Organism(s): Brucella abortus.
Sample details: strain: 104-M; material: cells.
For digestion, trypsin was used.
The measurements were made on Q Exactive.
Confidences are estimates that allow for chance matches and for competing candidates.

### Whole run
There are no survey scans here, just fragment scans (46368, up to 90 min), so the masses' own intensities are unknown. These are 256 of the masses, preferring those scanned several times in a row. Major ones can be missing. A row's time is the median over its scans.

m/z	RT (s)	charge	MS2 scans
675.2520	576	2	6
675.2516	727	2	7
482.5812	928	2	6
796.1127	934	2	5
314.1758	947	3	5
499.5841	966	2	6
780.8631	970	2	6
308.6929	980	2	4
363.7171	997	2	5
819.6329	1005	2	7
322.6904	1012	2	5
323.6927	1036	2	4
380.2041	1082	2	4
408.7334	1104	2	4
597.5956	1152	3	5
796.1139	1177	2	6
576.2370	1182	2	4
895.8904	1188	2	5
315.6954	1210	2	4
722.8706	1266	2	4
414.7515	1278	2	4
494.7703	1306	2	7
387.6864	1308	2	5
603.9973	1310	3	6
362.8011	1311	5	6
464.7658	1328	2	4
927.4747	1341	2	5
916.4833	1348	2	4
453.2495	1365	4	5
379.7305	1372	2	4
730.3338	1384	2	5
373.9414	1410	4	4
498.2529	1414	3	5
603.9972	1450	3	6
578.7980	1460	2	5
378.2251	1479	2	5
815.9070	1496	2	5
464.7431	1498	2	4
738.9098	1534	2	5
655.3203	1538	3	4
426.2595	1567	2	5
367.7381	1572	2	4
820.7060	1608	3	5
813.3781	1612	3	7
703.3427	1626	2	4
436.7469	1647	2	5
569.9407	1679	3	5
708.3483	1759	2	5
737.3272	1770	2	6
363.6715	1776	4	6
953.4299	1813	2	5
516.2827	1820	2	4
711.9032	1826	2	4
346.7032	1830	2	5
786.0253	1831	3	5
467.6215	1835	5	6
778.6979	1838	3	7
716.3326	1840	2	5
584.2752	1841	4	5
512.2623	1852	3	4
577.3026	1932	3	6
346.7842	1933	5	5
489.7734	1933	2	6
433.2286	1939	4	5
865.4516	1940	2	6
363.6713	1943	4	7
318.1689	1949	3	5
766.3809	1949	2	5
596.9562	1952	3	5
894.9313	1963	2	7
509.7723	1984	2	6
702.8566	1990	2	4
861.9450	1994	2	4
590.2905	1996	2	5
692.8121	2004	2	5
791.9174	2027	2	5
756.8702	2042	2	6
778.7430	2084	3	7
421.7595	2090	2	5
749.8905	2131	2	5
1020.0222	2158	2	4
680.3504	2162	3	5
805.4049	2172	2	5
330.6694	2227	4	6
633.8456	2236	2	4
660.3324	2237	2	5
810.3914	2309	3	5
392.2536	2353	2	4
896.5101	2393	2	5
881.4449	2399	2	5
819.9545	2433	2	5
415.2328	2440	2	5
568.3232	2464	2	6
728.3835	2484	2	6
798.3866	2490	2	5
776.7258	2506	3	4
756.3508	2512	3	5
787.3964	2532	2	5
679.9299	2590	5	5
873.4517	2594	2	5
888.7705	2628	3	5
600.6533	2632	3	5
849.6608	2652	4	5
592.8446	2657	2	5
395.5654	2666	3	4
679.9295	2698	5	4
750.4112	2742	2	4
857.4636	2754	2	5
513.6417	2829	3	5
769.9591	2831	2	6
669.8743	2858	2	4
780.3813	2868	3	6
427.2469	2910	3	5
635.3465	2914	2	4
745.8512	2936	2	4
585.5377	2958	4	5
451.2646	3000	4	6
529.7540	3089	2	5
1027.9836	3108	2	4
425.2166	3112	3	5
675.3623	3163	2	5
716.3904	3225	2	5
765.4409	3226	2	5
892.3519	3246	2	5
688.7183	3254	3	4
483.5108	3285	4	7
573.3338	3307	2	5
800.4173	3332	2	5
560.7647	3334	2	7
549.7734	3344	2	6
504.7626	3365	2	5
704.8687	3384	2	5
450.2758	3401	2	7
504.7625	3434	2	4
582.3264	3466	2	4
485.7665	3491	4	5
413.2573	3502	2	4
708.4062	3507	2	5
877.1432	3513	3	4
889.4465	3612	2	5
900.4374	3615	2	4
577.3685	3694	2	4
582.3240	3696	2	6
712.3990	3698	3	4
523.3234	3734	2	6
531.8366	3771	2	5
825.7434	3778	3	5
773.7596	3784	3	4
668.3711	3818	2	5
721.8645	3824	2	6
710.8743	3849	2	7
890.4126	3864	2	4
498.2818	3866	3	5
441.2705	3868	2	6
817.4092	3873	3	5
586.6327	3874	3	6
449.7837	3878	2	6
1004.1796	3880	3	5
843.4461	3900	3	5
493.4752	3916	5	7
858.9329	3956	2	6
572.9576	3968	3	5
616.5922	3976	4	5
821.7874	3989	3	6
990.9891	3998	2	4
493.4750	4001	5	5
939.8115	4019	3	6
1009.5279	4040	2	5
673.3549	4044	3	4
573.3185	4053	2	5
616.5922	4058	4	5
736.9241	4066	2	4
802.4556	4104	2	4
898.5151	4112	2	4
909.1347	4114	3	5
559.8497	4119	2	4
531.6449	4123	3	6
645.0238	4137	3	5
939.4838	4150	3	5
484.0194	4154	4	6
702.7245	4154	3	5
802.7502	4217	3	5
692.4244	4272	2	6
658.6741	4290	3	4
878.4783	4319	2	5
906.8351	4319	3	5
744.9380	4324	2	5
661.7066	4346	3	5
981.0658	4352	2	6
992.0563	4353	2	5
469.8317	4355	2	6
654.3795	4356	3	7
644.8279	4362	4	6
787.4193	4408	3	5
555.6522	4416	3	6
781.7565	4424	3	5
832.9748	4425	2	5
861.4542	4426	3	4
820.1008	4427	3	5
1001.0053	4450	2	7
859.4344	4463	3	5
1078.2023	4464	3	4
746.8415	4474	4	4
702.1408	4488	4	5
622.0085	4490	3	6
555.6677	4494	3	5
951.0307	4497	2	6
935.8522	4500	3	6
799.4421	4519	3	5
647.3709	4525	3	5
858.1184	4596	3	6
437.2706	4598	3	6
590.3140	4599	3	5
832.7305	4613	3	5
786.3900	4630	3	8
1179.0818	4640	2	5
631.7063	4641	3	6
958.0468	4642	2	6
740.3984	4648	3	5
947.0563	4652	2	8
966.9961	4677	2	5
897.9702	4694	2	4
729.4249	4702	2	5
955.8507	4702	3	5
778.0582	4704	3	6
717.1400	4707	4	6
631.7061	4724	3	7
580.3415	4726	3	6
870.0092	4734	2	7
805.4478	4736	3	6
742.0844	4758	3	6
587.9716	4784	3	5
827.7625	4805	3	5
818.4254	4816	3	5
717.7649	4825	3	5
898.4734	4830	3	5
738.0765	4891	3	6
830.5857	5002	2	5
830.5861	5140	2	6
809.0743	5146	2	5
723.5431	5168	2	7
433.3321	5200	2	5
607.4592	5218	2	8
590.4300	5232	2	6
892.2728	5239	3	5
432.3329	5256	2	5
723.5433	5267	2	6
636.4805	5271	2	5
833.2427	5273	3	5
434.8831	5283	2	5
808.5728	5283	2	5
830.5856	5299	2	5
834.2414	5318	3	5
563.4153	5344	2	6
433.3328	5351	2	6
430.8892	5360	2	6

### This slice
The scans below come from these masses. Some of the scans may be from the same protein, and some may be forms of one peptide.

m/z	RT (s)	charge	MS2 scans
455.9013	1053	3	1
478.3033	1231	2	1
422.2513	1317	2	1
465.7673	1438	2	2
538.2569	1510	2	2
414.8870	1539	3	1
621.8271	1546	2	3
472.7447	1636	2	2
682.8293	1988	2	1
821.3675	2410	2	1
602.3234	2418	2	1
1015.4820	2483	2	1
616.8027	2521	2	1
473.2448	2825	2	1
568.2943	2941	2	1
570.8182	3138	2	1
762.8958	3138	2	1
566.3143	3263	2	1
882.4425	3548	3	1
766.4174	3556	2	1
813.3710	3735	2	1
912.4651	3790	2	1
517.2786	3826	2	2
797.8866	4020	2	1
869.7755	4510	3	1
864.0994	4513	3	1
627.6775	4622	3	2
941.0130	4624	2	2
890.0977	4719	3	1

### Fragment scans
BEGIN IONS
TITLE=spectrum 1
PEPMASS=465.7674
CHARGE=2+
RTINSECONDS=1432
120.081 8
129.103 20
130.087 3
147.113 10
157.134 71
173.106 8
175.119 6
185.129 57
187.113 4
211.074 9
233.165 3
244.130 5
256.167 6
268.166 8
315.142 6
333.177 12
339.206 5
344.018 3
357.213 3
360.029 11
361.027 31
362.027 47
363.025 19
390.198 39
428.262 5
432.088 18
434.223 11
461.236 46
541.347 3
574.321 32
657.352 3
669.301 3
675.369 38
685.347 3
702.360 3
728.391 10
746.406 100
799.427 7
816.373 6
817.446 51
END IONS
Best candidate: LAATLAGGEK (firm, 99%)
From: Glutathione S-transferase family protein (BruAb1_1487, Q57C19)
Ion assignments: 746.406: y8, 157.134: a2, 185.129: b2, 817.446: y9, 461.236: y5, 390.198: y4, 675.369: y7, 574.321: y6, 129.103: y1-H2O, 333.177: y3, 147.113: y1, 728.391: y8-H2O, 799.427: y9-H2O, 256.167: b3, 244.130: internal AAT, 339.206: b4-H2O, 357.213: b4, 130.087: y1-NH3, 657.352: y7-H2O

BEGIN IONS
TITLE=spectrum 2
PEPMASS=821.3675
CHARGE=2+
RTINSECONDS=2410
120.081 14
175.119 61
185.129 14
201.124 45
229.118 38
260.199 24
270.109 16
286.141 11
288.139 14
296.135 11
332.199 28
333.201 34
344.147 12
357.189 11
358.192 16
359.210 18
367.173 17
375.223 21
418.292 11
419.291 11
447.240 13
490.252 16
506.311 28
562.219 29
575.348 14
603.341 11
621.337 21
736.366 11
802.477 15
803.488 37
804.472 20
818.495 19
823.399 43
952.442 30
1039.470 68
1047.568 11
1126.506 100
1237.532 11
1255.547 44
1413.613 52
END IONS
Best candidate: VEGTESSESDDFALR (firm, 99%)
From: Modulator of DNA gyrase (pmbA, Q2YJ26)
Ion assignments: 1126.506: y10, 1039.470: y9, 175.119: y1, 1413.613: y13, 201.124: a2, 1255.547: y11, 823.399: y7, 229.118: b2, 952.442: y8, 332.199: internal FAL, 506.311: y4, 621.337: y5, 120.081: Imm-F, 185.129: internal AL, 1237.532: y11-H2O, 736.366: y6, 286.141: b3

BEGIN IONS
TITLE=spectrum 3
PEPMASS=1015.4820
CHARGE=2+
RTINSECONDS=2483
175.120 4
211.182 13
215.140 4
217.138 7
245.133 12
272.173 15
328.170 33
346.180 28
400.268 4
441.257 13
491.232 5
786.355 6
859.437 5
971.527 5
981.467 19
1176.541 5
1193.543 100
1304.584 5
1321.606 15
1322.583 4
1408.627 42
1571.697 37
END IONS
Best candidate: MLTIYSQPDSGNC(cam)YKPR (firm, 99%)
From: Glutathione S-transferase family protein (BruAb1_1487, Q57C19)
Ion assignments: 1193.543: b11, 1408.627: y12, 1571.697: y13, 328.170: b3-H2O, 346.180: b3, 981.467: y8, 1321.606: y11, 272.173: y2, 441.257: b4-H2O, 245.133: b2, 217.138: a2, 786.355: y13^2, 1304.584: y11-NH3, 1176.541: b11-NH3, 491.232: y8^2, 400.268: y3, 215.140: internal LT, 175.120: y1

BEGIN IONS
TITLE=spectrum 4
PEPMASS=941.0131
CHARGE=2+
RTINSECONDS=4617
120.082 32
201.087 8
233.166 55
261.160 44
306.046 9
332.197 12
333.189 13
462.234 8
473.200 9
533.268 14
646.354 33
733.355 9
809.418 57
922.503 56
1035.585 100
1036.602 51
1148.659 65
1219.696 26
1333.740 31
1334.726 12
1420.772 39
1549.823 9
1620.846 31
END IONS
Best candidate: FLAESNAILLYLAEGTR (firm, 99%)
From: Glutathione S-transferase family protein (BruAb1_1487, Q57C19)
Ion assignments: 1035.585: y9, 1148.659: y10, 809.418: y7, 922.503: y8, 233.166: a2, 261.160: b2, 1420.772: y13, 646.354: y6, 120.082: Imm-F, 1620.846: y15, 1333.740: y12, 1219.696: y11, 533.268: y5, 333.189: y3, 332.197: b3, 733.355: b7, 1549.823: y14, 462.234: y4, 201.087: internal AE

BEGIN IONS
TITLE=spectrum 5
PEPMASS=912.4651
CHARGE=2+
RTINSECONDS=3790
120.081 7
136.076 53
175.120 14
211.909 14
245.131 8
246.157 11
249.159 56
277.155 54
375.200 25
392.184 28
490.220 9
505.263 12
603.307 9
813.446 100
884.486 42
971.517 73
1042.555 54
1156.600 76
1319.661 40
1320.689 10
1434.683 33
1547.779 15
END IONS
Best candidate: LYLDYNASAPLLDEAR (firm, 99%)
From: Cysteine desulfurase (BruAb1_0939, Q57DI1)
Ion assignments: 813.446: y7, 1156.600: y11, 971.517: y9, 249.159: a2, 1042.555: y10, 277.155: b2, 136.076: Imm-Y, 884.486: y8, 1319.661: y12, 1434.683: y13, 392.184: internal YLD, 375.200: y3, 1547.779: y14, 175.120: y1, 505.263: b4, 246.157: y2, 490.220: y4, 603.307: y5

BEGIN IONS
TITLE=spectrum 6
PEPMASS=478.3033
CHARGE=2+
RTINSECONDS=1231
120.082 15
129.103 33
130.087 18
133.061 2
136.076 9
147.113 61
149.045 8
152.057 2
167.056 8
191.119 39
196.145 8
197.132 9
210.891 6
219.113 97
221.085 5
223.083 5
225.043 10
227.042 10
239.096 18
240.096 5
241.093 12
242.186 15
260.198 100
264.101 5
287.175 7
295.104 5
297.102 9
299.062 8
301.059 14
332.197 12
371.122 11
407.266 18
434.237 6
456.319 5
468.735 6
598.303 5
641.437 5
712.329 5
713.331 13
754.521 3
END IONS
Best candidate: NSLGKPVLK (firm, 99%)
From: Modulator of DNA gyrase (pmbA, Q2YJ26)
Ion assignments: 260.198: y2, 147.113: y1, 129.103: y1-H2O, 130.087: y1-NH3, 242.186: y2-H2O, 287.175: a3, 641.437: y6, 456.319: y4, 754.521: y7

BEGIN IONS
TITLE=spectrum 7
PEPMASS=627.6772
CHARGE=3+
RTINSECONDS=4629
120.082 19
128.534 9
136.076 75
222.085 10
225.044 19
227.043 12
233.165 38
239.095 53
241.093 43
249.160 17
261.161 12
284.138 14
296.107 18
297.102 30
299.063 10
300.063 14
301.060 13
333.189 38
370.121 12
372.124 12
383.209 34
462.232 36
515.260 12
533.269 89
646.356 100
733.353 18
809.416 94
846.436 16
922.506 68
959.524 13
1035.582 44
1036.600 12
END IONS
Same neutral mass as scan 4, in a different charge state and at about the same time. Recurring here: scan 4's b7, y3, y4, y5, y6, y7, y8 and y9.
Best candidate: FLAESNAILLYLAEGTR (firm, 99%)
From: Glutathione S-transferase family protein (BruAb1_1487, Q57C19)
Ion assignments: 646.356: y6, 809.416: y7, 533.269: y5, 136.076: Imm-Y, 922.506: y8, 1035.582: y9, 233.165: a2, 333.189: y3, 462.232: y4, 120.082: Imm-F, 733.353: b7, 846.436: b8, 959.524: b9, 515.260: y5-H2O, 261.161: b2

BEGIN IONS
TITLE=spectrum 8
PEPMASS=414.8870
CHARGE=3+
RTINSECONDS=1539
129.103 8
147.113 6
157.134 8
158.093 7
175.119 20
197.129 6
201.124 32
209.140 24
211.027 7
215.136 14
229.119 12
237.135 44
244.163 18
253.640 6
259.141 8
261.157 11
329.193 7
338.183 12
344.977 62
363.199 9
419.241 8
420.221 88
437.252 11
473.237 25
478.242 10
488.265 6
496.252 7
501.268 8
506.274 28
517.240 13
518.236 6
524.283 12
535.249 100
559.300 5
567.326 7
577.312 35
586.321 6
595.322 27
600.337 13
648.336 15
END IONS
Best candidate: HVTVSALDGSTR (firm, 99%)
From: Glutathione S-transferase family protein (BruAb1_1487, Q57C19)
Ion assignments: 535.249: y5, 420.221: y4, 237.135: b2, 577.312: b6-H2O, 201.124: internal VT, 506.274: b5-H2O, 595.322: b6, 209.140: a2, 175.119: y1, 648.336: y6, 517.240: y5-H2O, 524.283: b5, 229.119: internal LD, 338.183: b3, 437.252: b4, 363.199: y3, 419.241: b4-H2O, 259.141: y2-NH3, 158.093: y1-NH3, 567.326: a6, 253.640: b5-H2O^2

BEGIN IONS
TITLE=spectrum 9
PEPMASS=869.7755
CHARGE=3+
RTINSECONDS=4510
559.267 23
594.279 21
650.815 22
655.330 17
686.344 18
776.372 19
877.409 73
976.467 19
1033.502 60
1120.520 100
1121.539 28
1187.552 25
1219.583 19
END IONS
Best candidate: LTEDALAM(ox)EAAALAVSGVTNSGGAGASR selected as M+1 (tentative, 60%)
From: Modulator of DNA gyrase (pmbA, Q2YJ26), if the peptide is right
Ion assignments: 1120.520: y13, 877.409: y10, 1033.502: y12, 1187.552: y26-H2O^2, 1219.583: y14, 976.467: y11, 776.372: y9

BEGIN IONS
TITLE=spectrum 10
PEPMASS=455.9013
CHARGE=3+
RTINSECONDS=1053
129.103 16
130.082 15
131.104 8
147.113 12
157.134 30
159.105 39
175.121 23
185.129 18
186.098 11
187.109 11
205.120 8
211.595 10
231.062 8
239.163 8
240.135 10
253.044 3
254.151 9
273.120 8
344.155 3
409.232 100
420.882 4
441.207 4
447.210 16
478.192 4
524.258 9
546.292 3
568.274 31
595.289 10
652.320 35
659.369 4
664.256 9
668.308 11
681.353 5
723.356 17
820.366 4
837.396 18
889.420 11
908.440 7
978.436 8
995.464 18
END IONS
Best candidate: IASVSANAGADPHR (firm, 99%)
From: Modulator of DNA gyrase (pmbA, Q2YJ26)
Ion assignments: 409.232: y3, 652.320: y6, 157.134: a2, 175.121: y1, 995.464: y10, 185.129: b2, 837.396: y8, 723.356: y7, 187.109: internal SV, 595.289: y5, 254.151: b3-H2O, 524.258: y4, 205.120: y3^2, 978.436: y10-NH3, 273.120: internal SAN, 908.440: y9, 820.366: y8-NH3, 344.155: internal SANA

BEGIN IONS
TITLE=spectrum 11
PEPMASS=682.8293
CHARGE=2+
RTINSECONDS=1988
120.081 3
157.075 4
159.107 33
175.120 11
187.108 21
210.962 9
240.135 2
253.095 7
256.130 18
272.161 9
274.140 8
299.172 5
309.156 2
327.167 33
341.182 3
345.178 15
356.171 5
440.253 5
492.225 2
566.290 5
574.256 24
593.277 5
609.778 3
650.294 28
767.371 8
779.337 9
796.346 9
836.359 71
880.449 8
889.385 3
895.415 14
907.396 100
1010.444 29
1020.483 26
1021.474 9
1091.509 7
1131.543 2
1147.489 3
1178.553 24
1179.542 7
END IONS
Best candidate: SVSAIAGEGTGMER (firm, 99%)
From: Modulator of DNA gyrase (pmbA, Q2YJ26)
Ion assignments: 907.396: y9, 836.359: y8, 327.167: b4-H2O, 650.294: y6, 1020.483: y10, 1178.553: y12, 187.108: b2, 256.130: b3-H2O, 345.178: b4, 175.120: y1, 779.337: y7, 272.161: internal SAI, 274.140: b3, 1091.509: y11, 440.253: b5-H2O, 593.277: y5, 889.385: y9-H2O, 492.225: y4
Probably mixed in: FAHDVDEETFR, charge 2, m/z 683.31; its peaks: 356.171: b3, 796.346: y6, 895.415: y7, 1010.444: y8

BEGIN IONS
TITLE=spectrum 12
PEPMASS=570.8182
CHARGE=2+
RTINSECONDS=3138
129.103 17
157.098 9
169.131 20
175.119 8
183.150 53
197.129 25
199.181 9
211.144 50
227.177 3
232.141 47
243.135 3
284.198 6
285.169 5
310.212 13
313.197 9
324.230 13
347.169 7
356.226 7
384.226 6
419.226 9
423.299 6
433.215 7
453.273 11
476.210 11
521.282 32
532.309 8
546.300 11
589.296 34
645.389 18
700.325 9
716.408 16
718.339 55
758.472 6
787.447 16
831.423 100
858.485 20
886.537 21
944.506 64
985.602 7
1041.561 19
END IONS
Best candidate: VPLLELEDGR (firm, 99%)
From: Glutathione S-transferase family protein (BruAb1_1487, Q57C19)
Ion assignments: 831.423: y7, 944.506: y8, 718.339: y6, 183.150: internal PL-CO, 211.144: internal PL, 232.141: y2, 589.296: y5, 521.282: y9^2, 197.129: b2, 1041.561: y9, 324.230: internal PLL, 310.212: b3, 476.210: y4, 453.273: internal PLLE, 700.325: y6-H2O, 199.181: internal LL-CO, 175.119: y1, 347.169: y3, 423.299: b4, 243.135: internal LE, 227.177: internal LL
Probably mixed in: GLIAAAVLSGNR, charge 2, m/z 571.34; its peaks: 284.198: b3, 433.215: y4, 546.300: y5, 716.408: y7, 787.447: y8, 858.485: y9

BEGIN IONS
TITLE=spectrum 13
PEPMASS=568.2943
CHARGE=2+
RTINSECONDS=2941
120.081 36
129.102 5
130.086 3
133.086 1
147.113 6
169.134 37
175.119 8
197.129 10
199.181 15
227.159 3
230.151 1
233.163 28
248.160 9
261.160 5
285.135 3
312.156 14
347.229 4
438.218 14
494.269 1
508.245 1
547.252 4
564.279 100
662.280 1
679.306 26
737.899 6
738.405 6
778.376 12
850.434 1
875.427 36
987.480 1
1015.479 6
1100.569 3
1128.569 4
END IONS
Best candidate: FLPVDPYER (firm, 99%)
From: Glutathione S-transferase family protein (BruAb1_1487, Q57C19)
Ion assignments: 564.279: y4, 169.134: internal PV-CO, 120.081: Imm-F, 875.427: y7, 233.163: a2, 679.306: y5, 438.218: y7^2, 312.156: internal PVD, 778.376: y6, 197.129: internal PV, 175.119: y1, 261.160: b2, 547.252: y4-NH3, 662.280: y5-NH3

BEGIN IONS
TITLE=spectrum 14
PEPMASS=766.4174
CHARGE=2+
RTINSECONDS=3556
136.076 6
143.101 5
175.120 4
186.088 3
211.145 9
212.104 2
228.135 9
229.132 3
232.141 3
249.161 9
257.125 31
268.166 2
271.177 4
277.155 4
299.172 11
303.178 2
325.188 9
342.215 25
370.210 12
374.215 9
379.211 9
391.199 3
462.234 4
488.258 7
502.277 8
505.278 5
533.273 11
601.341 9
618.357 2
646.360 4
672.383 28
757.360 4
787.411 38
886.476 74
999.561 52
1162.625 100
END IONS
Best candidate: AAGGIYIVDAVQAAGR (firm, 99%)
From: Cysteine desulfurase (BruAb1_0939, Q57DI1)
Ion assignments: 1162.625: y11, 886.476: y9, 999.561: y10, 787.411: y8, 257.125: b4, 672.383: y7, 342.215: a5, 370.210: b5, 299.172: internal AVQ, 533.273: b6, 249.161: internal IY-CO, 601.341: y6, 374.215: y4, 228.135: internal VQ, 502.277: y5, 136.076: Imm-Y, 505.278: a6, 277.155: internal IY, 175.120: y1, 646.360: b7, 229.132: a4, 186.088: internal AGG, 232.141: y2, 391.199: internal GGIY, 303.178: y3

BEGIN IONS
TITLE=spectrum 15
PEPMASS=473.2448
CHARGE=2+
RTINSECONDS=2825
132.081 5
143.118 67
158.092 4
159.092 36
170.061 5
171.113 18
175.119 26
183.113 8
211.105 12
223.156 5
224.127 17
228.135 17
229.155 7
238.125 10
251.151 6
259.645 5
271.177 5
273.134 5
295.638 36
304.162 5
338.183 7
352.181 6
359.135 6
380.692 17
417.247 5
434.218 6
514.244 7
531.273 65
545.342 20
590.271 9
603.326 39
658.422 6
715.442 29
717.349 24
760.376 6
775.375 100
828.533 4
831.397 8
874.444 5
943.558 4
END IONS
Best candidate: AVGDWLER (firm, 99%)
From: Glutathione S-transferase family protein (BruAb1_1487, Q57C19)
Ion assignments: 775.375: y6, 143.118: a2, 603.326: y4, 159.092: Imm-W, 175.119: y1, 171.113: b2, 228.135: b3, 359.135: internal GDW, 417.247: y3, 304.162: y2, 874.444: y7, 158.092: y1-NH3
Probably mixed in: HLSHDLGLASVLR, charge 3, m/z 473.27; its peaks: 251.151: b2, 338.183: b3, 545.342: y5, 590.271: b5, 658.422: y6, 760.376: b7, 828.533: y8, 943.558: y9

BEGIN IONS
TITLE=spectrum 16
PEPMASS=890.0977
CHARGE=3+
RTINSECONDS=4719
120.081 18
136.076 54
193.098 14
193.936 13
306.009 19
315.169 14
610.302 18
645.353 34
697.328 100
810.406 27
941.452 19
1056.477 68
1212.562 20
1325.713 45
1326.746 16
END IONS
Best candidate: AVGTGFYVTEVFGQGVDMISGQYSR (good, 90%)
From: Modulator of DNA gyrase (pmbA, Q2YJ26)
Ion assignments: 697.328: y6, 1056.477: y9, 136.076: Imm-Y, 810.406: y7, 1212.562: y11, 941.452: y8, 120.081: Imm-F, 610.302: y5, 315.169: internal VGTG

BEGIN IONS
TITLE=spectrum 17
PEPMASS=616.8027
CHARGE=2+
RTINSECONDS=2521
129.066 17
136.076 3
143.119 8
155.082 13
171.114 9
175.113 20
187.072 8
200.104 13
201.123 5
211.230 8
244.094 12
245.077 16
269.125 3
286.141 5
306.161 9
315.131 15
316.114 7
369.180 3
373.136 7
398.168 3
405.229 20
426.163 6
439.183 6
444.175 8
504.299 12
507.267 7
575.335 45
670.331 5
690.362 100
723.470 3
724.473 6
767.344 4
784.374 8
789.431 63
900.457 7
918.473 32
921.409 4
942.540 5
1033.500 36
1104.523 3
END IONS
Best candidate: AGADEVDAVVMR (firm, 99%)
From: Modulator of DNA gyrase (pmbA, Q2YJ26)
Ion assignments: 690.362: y6, 789.431: y7, 575.335: y5, 1033.500: y9, 918.473: y8, 405.229: y3, 129.066: b2, 245.077: internal DE, 315.131: b4, 200.104: b3, 244.094: internal GAD, 504.299: y4, 171.114: internal AV, 306.161: y2, 444.175: b5, 187.072: internal AD, 143.119: internal AV-CO, 316.114: internal ADE, 373.136: internal GADE, 900.457: y8-H2O, 426.163: b5-H2O, 286.141: internal VDA

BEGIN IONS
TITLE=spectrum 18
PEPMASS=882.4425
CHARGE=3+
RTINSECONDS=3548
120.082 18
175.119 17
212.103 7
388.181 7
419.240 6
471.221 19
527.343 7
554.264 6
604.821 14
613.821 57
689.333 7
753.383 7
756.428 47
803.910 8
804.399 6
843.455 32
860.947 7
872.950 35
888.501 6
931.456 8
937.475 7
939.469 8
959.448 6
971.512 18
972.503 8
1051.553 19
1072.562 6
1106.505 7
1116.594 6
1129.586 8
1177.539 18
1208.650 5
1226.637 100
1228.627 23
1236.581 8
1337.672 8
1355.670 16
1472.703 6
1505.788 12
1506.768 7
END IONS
Best candidate: SGSGVTPASTNFAIEPGTQSPEELIR (good, 90%)
From: Modulator of DNA gyrase (pmbA, Q2YJ26)
Ion assignments: 1226.637: y11, 613.821: y11^2, 756.428: y6, 843.455: y7, 471.221: b6-H2O, 1177.539: b13, 971.512: y8, 120.082: Imm-F, 175.119: y1, 1355.670: y12, 604.821: y11-H2O^2, 1129.586: y10, 1337.672: y12-H2O, 1106.505: b12, 388.181: b5, 1072.562: y9, 959.448: b11

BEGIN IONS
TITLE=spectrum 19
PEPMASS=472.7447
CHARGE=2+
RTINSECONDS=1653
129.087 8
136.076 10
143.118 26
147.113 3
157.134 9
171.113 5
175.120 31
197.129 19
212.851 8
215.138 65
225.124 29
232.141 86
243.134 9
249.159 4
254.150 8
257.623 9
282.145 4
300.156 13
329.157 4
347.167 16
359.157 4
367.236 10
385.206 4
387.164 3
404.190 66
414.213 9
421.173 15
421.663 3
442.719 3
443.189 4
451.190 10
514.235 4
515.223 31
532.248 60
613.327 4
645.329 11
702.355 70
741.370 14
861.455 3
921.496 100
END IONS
Best candidate: ELGLQGN(deam)GR (firm, 99%)
From: Modulator of DNA gyrase (pmbA, Q2YJ26)
Ion assignments: 232.141: y2, 702.355: y7, 404.190: y4, 215.138: a2, 532.248: y5, 175.120: y1, 515.223: y5-NH3, 225.124: b2-H2O, 143.118: internal LG-CO, 347.167: y3, 300.156: b3, 645.329: y6, 243.134: b2, 171.113: internal LG, 329.157: y3-H2O, 282.145: b3-H2O, 387.164: y4-NH3

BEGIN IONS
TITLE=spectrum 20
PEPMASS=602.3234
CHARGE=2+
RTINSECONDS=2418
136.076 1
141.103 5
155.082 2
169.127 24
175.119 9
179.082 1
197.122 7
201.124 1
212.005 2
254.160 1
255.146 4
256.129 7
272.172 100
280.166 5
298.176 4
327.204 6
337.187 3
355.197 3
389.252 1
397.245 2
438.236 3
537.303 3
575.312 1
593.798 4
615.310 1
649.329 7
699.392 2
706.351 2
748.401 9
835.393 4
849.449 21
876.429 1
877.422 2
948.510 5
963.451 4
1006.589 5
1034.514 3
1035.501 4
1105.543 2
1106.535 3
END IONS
Best candidate: TGPVTVVYDPR (firm, 99%)
From: Modulator of DNA gyrase (pmbA, Q2YJ26)
Ion assignments: 272.172: y2, 849.449: y7, 175.119: y1, 748.401: y6, 649.329: y5, 256.129: b3, 327.204: a4, 280.166: internal PVT-H2O, 948.510: y8, 255.146: y2-NH3, 298.176: internal PVT, 337.187: b4-H2O, 438.236: b5-H2O, 537.303: b6-H2O, 355.197: b4, 397.245: internal PVTV, 155.082: internal GP, 201.124: internal VT, 254.160: y2-H2O, 136.076: Imm-Y
Probably mixed in: QLQEMADTLR, charge 2, m/z 602.80; its peaks: 389.252: y3, 575.312: y5, 706.351: y6, 963.451: y8

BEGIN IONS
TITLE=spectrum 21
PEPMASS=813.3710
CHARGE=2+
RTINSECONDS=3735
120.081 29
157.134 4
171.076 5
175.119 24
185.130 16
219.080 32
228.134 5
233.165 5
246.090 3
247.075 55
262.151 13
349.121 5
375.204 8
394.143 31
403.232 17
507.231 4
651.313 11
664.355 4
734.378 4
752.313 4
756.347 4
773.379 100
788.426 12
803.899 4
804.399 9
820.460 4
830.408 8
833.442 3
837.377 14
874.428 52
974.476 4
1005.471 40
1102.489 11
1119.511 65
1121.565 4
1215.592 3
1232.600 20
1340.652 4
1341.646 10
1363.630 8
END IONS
Best candidate: DMFLNMTPASDIDR (firm, 99%)
From: Modulator of DNA gyrase (pmbA, Q2YJ26)
Ion assignments: 773.379: y7, 1119.511: y10, 247.075: b2, 874.428: y8, 1005.471: y9, 219.080: a2, 394.143: b3, 120.081: Imm-F, 175.119: y1, 1232.600: y11, 403.232: y3, 1102.489: y10-NH3, 375.204: internal FLN, 228.134: internal LN, 507.231: b4, 756.347: y7-NH3, 752.313: b6, 246.090: internal NM

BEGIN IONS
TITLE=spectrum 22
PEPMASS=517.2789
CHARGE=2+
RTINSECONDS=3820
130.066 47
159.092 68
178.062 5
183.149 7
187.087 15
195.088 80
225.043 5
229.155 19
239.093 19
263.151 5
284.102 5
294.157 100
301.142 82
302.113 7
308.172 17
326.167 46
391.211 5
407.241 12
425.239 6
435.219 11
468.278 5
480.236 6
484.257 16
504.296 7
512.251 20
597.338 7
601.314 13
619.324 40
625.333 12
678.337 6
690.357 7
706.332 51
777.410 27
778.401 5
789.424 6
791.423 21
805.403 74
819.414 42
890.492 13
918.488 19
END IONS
Best candidate: GHVPIDWLP (firm, 99%)
From: Glutathione S-transferase family protein (BruAb1_1487, Q57C19)
Ion assignments: 294.157: b3, 195.088: b2, 805.403: b7, 159.092: Imm-W, 619.324: b6, 777.410: a7, 512.251: y4-H2O, 229.155: y2, 918.488: b8, 890.492: a8, 601.314: b6-H2O, 625.333: y5-H2O, 504.296: b5, 302.113: internal DW, 425.239: internal VPID, 391.211: b4

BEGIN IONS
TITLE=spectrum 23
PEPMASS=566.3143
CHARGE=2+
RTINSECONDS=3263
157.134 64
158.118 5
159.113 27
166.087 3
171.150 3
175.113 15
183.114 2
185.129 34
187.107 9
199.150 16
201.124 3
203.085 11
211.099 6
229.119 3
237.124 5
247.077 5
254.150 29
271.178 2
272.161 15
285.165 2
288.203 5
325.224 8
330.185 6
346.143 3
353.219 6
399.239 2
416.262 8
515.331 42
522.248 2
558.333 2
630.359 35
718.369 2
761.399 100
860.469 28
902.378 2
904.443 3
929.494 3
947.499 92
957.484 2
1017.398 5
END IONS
Best candidate: ALSVMDVQLR (firm, 99%)
From: Glutathione S-transferase family protein (BruAb1_1487, Q57C19)
Ion assignments: 761.399: y6, 947.499: y8, 157.134: a2, 515.331: y4, 630.359: y5, 185.129: b2, 254.150: b3-H2O, 860.469: y7, 159.113: internal SV-CO, 272.161: b3, 187.107: internal SV, 416.262: y3, 353.219: b4-H2O, 288.203: y2, 247.077: internal MD, 201.124: internal LS, 929.494: y8-H2O, 346.143: internal VMD, 399.239: y3-NH3, 183.114: internal LS-H2O, 271.178: y2-NH3

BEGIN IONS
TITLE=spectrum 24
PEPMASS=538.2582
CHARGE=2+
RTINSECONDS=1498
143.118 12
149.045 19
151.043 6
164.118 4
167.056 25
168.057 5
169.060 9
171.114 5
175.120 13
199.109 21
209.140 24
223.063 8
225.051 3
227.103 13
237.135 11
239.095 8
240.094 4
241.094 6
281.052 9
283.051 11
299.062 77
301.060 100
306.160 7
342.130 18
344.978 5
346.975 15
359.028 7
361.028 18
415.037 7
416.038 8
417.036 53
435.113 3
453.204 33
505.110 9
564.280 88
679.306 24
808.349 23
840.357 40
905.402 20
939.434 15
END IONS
Best candidate: VAPEDPYER (firm, 99%)
From: Modulator of DNA gyrase (pmbA, Q2YJ26)
Ion assignments: 564.280: y4, 453.204: y7^2, 679.306: y5, 808.349: y6, 905.402: y7, 342.130: internal PED, 175.120: y1, 143.118: a2, 171.114: b2

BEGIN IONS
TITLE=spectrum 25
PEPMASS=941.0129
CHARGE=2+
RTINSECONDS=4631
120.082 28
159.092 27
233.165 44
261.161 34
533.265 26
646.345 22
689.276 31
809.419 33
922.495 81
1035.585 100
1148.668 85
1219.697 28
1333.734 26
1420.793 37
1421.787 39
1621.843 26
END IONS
Same precursor as scan 4 and at about the same time. Shared peaks include scan 4's y6, y7, y8, y9, y10, y11, y12 and y13.
Best candidate: FLAESNAILLYLAEGTR (firm, 99%)
From: Glutathione S-transferase family protein (BruAb1_1487, Q57C19)
Ion assignments: 1035.585: y9, 1148.668: y10, 922.495: y8, 233.165: a2, 1421.787: y13 13C, 1420.793: y13, 261.161: b2, 809.419: y7, 120.082: Imm-F, 1219.697: y11, 533.265: y5, 1333.734: y12, 646.345: y6

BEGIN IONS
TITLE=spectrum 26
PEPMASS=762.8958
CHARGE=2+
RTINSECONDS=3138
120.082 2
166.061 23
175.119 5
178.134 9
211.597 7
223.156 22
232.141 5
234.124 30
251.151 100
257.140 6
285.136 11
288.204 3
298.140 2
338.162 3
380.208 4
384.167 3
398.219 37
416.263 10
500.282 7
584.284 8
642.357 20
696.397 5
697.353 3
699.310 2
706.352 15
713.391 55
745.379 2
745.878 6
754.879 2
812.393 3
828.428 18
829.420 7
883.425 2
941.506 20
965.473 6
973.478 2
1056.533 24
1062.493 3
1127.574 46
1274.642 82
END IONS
Best candidate: LHFADLDAPEAIGR (firm, 99%)
From: Modulator of DNA gyrase (pmbA, Q2YJ26)
Ion assignments: 251.151: b2, 1274.642: y12, 713.391: y7, 1127.574: y11, 398.219: b3, 1056.533: y10, 223.156: a2, 642.357: y6, 941.506: y9, 828.428: y8, 706.352: y13^2, 285.136: internal HF, 416.263: y4, 584.284: b5, 257.140: internal HF-CO, 175.119: y1, 232.141: y2, 380.208: b3-H2O, 812.393: b7, 697.353: y13-H2O^2, 298.140: internal APE, 120.082: Imm-F, 883.425: b8

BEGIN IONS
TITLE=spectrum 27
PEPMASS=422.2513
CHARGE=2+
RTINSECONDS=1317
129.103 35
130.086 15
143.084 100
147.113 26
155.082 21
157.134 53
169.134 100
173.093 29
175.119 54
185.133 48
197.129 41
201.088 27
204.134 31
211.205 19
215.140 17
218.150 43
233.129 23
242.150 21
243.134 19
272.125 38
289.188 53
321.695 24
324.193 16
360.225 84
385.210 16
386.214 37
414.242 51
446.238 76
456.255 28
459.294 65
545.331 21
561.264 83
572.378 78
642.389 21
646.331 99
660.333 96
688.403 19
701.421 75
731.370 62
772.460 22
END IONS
Best candidate: AAELVAAAK (firm, 99%)
From: Modulator of DNA gyrase (pmbA, Q2YJ26)
Ion assignments: 143.084: b2, 360.225: y4, 572.378: y6, 701.421: y7, 459.294: y5, 289.188: y3, 218.150: y2, 272.125: b3, 129.103: y1-H2O, 147.113: y1, 772.460: y8, 242.150: internal VAA, 385.210: b4, 130.086: y1-NH3

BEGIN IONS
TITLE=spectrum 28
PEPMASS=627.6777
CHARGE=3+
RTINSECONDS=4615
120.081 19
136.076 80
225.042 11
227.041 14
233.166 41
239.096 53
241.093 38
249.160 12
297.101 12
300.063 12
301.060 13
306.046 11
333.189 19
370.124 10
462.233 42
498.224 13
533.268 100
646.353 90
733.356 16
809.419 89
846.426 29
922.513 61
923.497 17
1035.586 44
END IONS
The same neutral mass as scan 25, in a different charge state and at about the same time. Shared peaks include that scan's y5, y6, y7 and y9.
Best candidate: FLAESNAILLYLAEGTR (firm, 99%)
From: Glutathione S-transferase family protein (BruAb1_1487, Q57C19)
Ion assignments: 533.268: y5, 646.353: y6, 809.419: y7, 136.076: Imm-Y, 1035.586: y9, 462.233: y4, 233.166: a2, 333.189: y3, 120.081: Imm-F, 733.356: b7

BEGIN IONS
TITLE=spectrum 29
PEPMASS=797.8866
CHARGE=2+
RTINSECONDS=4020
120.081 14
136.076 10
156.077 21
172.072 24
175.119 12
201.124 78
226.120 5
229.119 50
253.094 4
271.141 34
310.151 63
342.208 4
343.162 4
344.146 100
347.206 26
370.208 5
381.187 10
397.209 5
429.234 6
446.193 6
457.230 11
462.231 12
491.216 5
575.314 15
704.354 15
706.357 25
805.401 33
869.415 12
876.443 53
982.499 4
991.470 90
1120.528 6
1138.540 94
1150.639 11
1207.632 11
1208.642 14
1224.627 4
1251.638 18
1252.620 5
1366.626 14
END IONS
Best candidate: DLDLFDATEIDTAR (firm, 99%)
From: Modulator of DNA gyrase (pmbA, Q2YJ26)
Ion assignments: 344.146: b3, 1138.540: y10, 991.470: y9, 201.124: a2, 876.443: y8, 229.119: b2, 805.401: y7, 347.206: y3, 575.314: y5, 704.354: y6, 120.081: Imm-F, 175.119: y1, 462.231: y4, 457.230: b4, 1120.528: y10-H2O, 429.234: a4, 491.216: internal DLFD

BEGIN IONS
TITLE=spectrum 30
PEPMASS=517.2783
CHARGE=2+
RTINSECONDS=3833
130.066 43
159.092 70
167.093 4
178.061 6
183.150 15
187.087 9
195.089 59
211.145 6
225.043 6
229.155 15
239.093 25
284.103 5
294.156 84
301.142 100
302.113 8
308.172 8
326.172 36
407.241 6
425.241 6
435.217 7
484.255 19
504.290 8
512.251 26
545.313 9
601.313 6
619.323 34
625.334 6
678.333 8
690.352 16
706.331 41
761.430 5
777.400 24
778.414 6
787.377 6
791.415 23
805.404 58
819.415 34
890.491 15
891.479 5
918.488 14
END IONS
Same precursor as scan 22 and at about the same time. Recurring here: scan 22's b2, b3, b5, b6, b7, b8 and y2.
Best candidate: GHVPIDWLP (firm, 99%)
From: Glutathione S-transferase family protein (BruAb1_1487, Q57C19)
Ion assignments: 294.156: b3, 159.092: Imm-W, 195.089: b2, 805.404: b7, 326.172: internal PID, 619.323: b6, 512.251: y4-H2O, 229.155: y2, 890.491: a8, 918.488: b8, 504.290: b5, 302.113: internal DW, 211.145: y2-H2O, 425.241: internal VPID, 601.313: b6-H2O, 625.334: y5-H2O, 167.093: a2

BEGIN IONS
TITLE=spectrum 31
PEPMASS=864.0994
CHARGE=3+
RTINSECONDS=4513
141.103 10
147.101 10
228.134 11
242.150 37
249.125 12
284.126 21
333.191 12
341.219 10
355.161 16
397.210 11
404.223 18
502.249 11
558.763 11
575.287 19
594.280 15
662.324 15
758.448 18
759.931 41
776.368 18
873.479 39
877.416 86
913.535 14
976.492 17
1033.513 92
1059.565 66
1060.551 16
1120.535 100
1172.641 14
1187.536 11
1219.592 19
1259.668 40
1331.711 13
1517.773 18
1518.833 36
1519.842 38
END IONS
Best candidate: LTEDALAMEAAALAVSGVTNSGGAGASR (good, 90%)
From: Modulator of DNA gyrase (pmbA, Q2YJ26)
Ion assignments: 1120.535: y13, 1033.513: y12, 877.416: y10, 575.287: y7, 1219.592: y14, 776.368: y9, 976.492: y11, 662.324: y8, 333.191: y3
Probably mixed in: LPADASLWDQLLASAR, charge 2, m/z 863.96; its peaks: 397.210: b4, 873.479: y8, 1059.565: y9, 1172.641: y10

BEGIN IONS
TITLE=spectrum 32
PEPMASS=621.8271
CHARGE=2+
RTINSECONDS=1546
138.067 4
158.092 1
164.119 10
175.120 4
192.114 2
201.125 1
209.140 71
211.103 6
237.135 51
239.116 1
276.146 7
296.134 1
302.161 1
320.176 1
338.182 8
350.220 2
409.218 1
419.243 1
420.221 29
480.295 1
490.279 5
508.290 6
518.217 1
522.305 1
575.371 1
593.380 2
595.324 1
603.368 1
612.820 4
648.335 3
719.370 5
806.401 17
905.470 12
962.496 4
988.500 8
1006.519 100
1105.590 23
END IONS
The same neutral mass as scan 8, at another charge and at about the same time. Recurring here: that scan's b2, b3, b6, y1, y4 and y6.
Best candidate: HVTVSALDGSTR (firm, 99%)
From: Glutathione S-transferase family protein (BruAb1_1487, Q57C19)
Ion assignments: 1006.519: y10, 209.140: a2, 237.135: b2, 420.221: y4, 1105.590: y11, 806.401: y8, 905.470: y9, 988.500: y10-H2O, 338.182: b3, 719.370: y7, 175.120: y1, 612.820: parent-H2O^2, 648.335: y6, 201.125: internal VT, 320.176: b3-H2O, 158.092: y1-NH3, 419.243: b4-H2O, 595.324: b6, 518.217: y5-NH3

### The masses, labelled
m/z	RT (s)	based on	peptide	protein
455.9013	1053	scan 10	IASVSANAGADPHR	pmbA
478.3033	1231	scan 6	NSLGKPVLK	pmbA
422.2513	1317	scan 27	AAELVAAAK	pmbA
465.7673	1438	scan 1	LAATLAGGEK	Glutathione S-transferase family protein (Q57C19)
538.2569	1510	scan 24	VAPEDPYER	pmbA
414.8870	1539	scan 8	HVTVSALDGSTR	Glutathione S-transferase family protein (Q57C19)
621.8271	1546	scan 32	HVTVSALDGSTR	Glutathione S-transferase family protein (Q57C19)
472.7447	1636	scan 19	ELGLQGN(deam)GR	pmbA
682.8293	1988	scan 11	SVSAIAGEGTGMER	pmbA
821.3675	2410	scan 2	VEGTESSESDDFALR	pmbA
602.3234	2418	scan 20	TGPVTVVYDPR	pmbA
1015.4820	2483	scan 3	MLTIYSQPDSGNC(cam)YKPR	Glutathione S-transferase family protein (Q57C19)
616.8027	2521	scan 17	AGADEVDAVVMR	pmbA
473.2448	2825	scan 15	AVGDWLER	Glutathione S-transferase family protein (Q57C19)
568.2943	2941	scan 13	FLPVDPYER	Glutathione S-transferase family protein (Q57C19)
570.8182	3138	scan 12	VPLLELEDGR	Glutathione S-transferase family protein (Q57C19)
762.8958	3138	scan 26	LHFADLDAPEAIGR	pmbA
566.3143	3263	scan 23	ALSVMDVQLR	Glutathione S-transferase family protein (Q57C19)
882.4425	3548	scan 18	SGSGVTPASTNFAIEPGTQSPEELIR	pmbA
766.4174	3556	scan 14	AAGGIYIVDAVQAAGR	Cysteine desulfurase (Q57DI1)
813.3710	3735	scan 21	DMFLNMTPASDIDR	pmbA
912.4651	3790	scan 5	LYLDYNASAPLLDEAR	Cysteine desulfurase (Q57DI1)
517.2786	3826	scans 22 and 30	GHVPIDWLP	Glutathione S-transferase family protein (Q57C19)
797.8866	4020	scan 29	DLDLFDATEIDTAR	pmbA
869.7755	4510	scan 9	LTEDALAM(ox)EAAALAVSGVTNSGGAGASR selected as M+1 (uncertain)	pmbA, if the peptide is right
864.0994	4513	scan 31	LTEDALAMEAAALAVSGVTNSGGAGASR	pmbA
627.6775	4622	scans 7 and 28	FLAESNAILLYLAEGTR	Glutathione S-transferase family protein (Q57C19)
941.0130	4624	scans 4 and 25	FLAESNAILLYLAEGTR	Glutathione S-transferase family protein (Q57C19)
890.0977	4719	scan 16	AVGTGFYVTEVFGQGVDMISGQYSR	pmbA

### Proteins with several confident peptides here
- Scans 1, 3, 4, 7, 8, 12, 13, 15, 22, 23, 25, 28, 30 and 32: 9 peptides of Glutathione S-transferase family protein (BruAb1_1487, Q57C19). These scans cover residues 1-17, 29-40, 53-88, 127-146, 182-189 and 195-203 of its 203 residues.
- Scans 2, 6, 10, 11, 16, 17, 18, 19, 20, 21, 24, 26, 27, 29 and 31: 15 peptides of Modulator of DNA gyrase (pmbA, Q2YJ26). These scans cover residues 14-22, 24-35, 48-62, 69-82, 93-101, 114-155, 180-193, 201-214, 231-241, 268-276, 326-334, 338-388 and 415-428 of its 447 residues. Scan 9 may belong here too.
- Scans 5 and 14: 2 peptides of Cysteine desulfurase (BruAb1_0939, Q57DI1). These scans cover residues 8-23 and 175-190 of its 392 residues.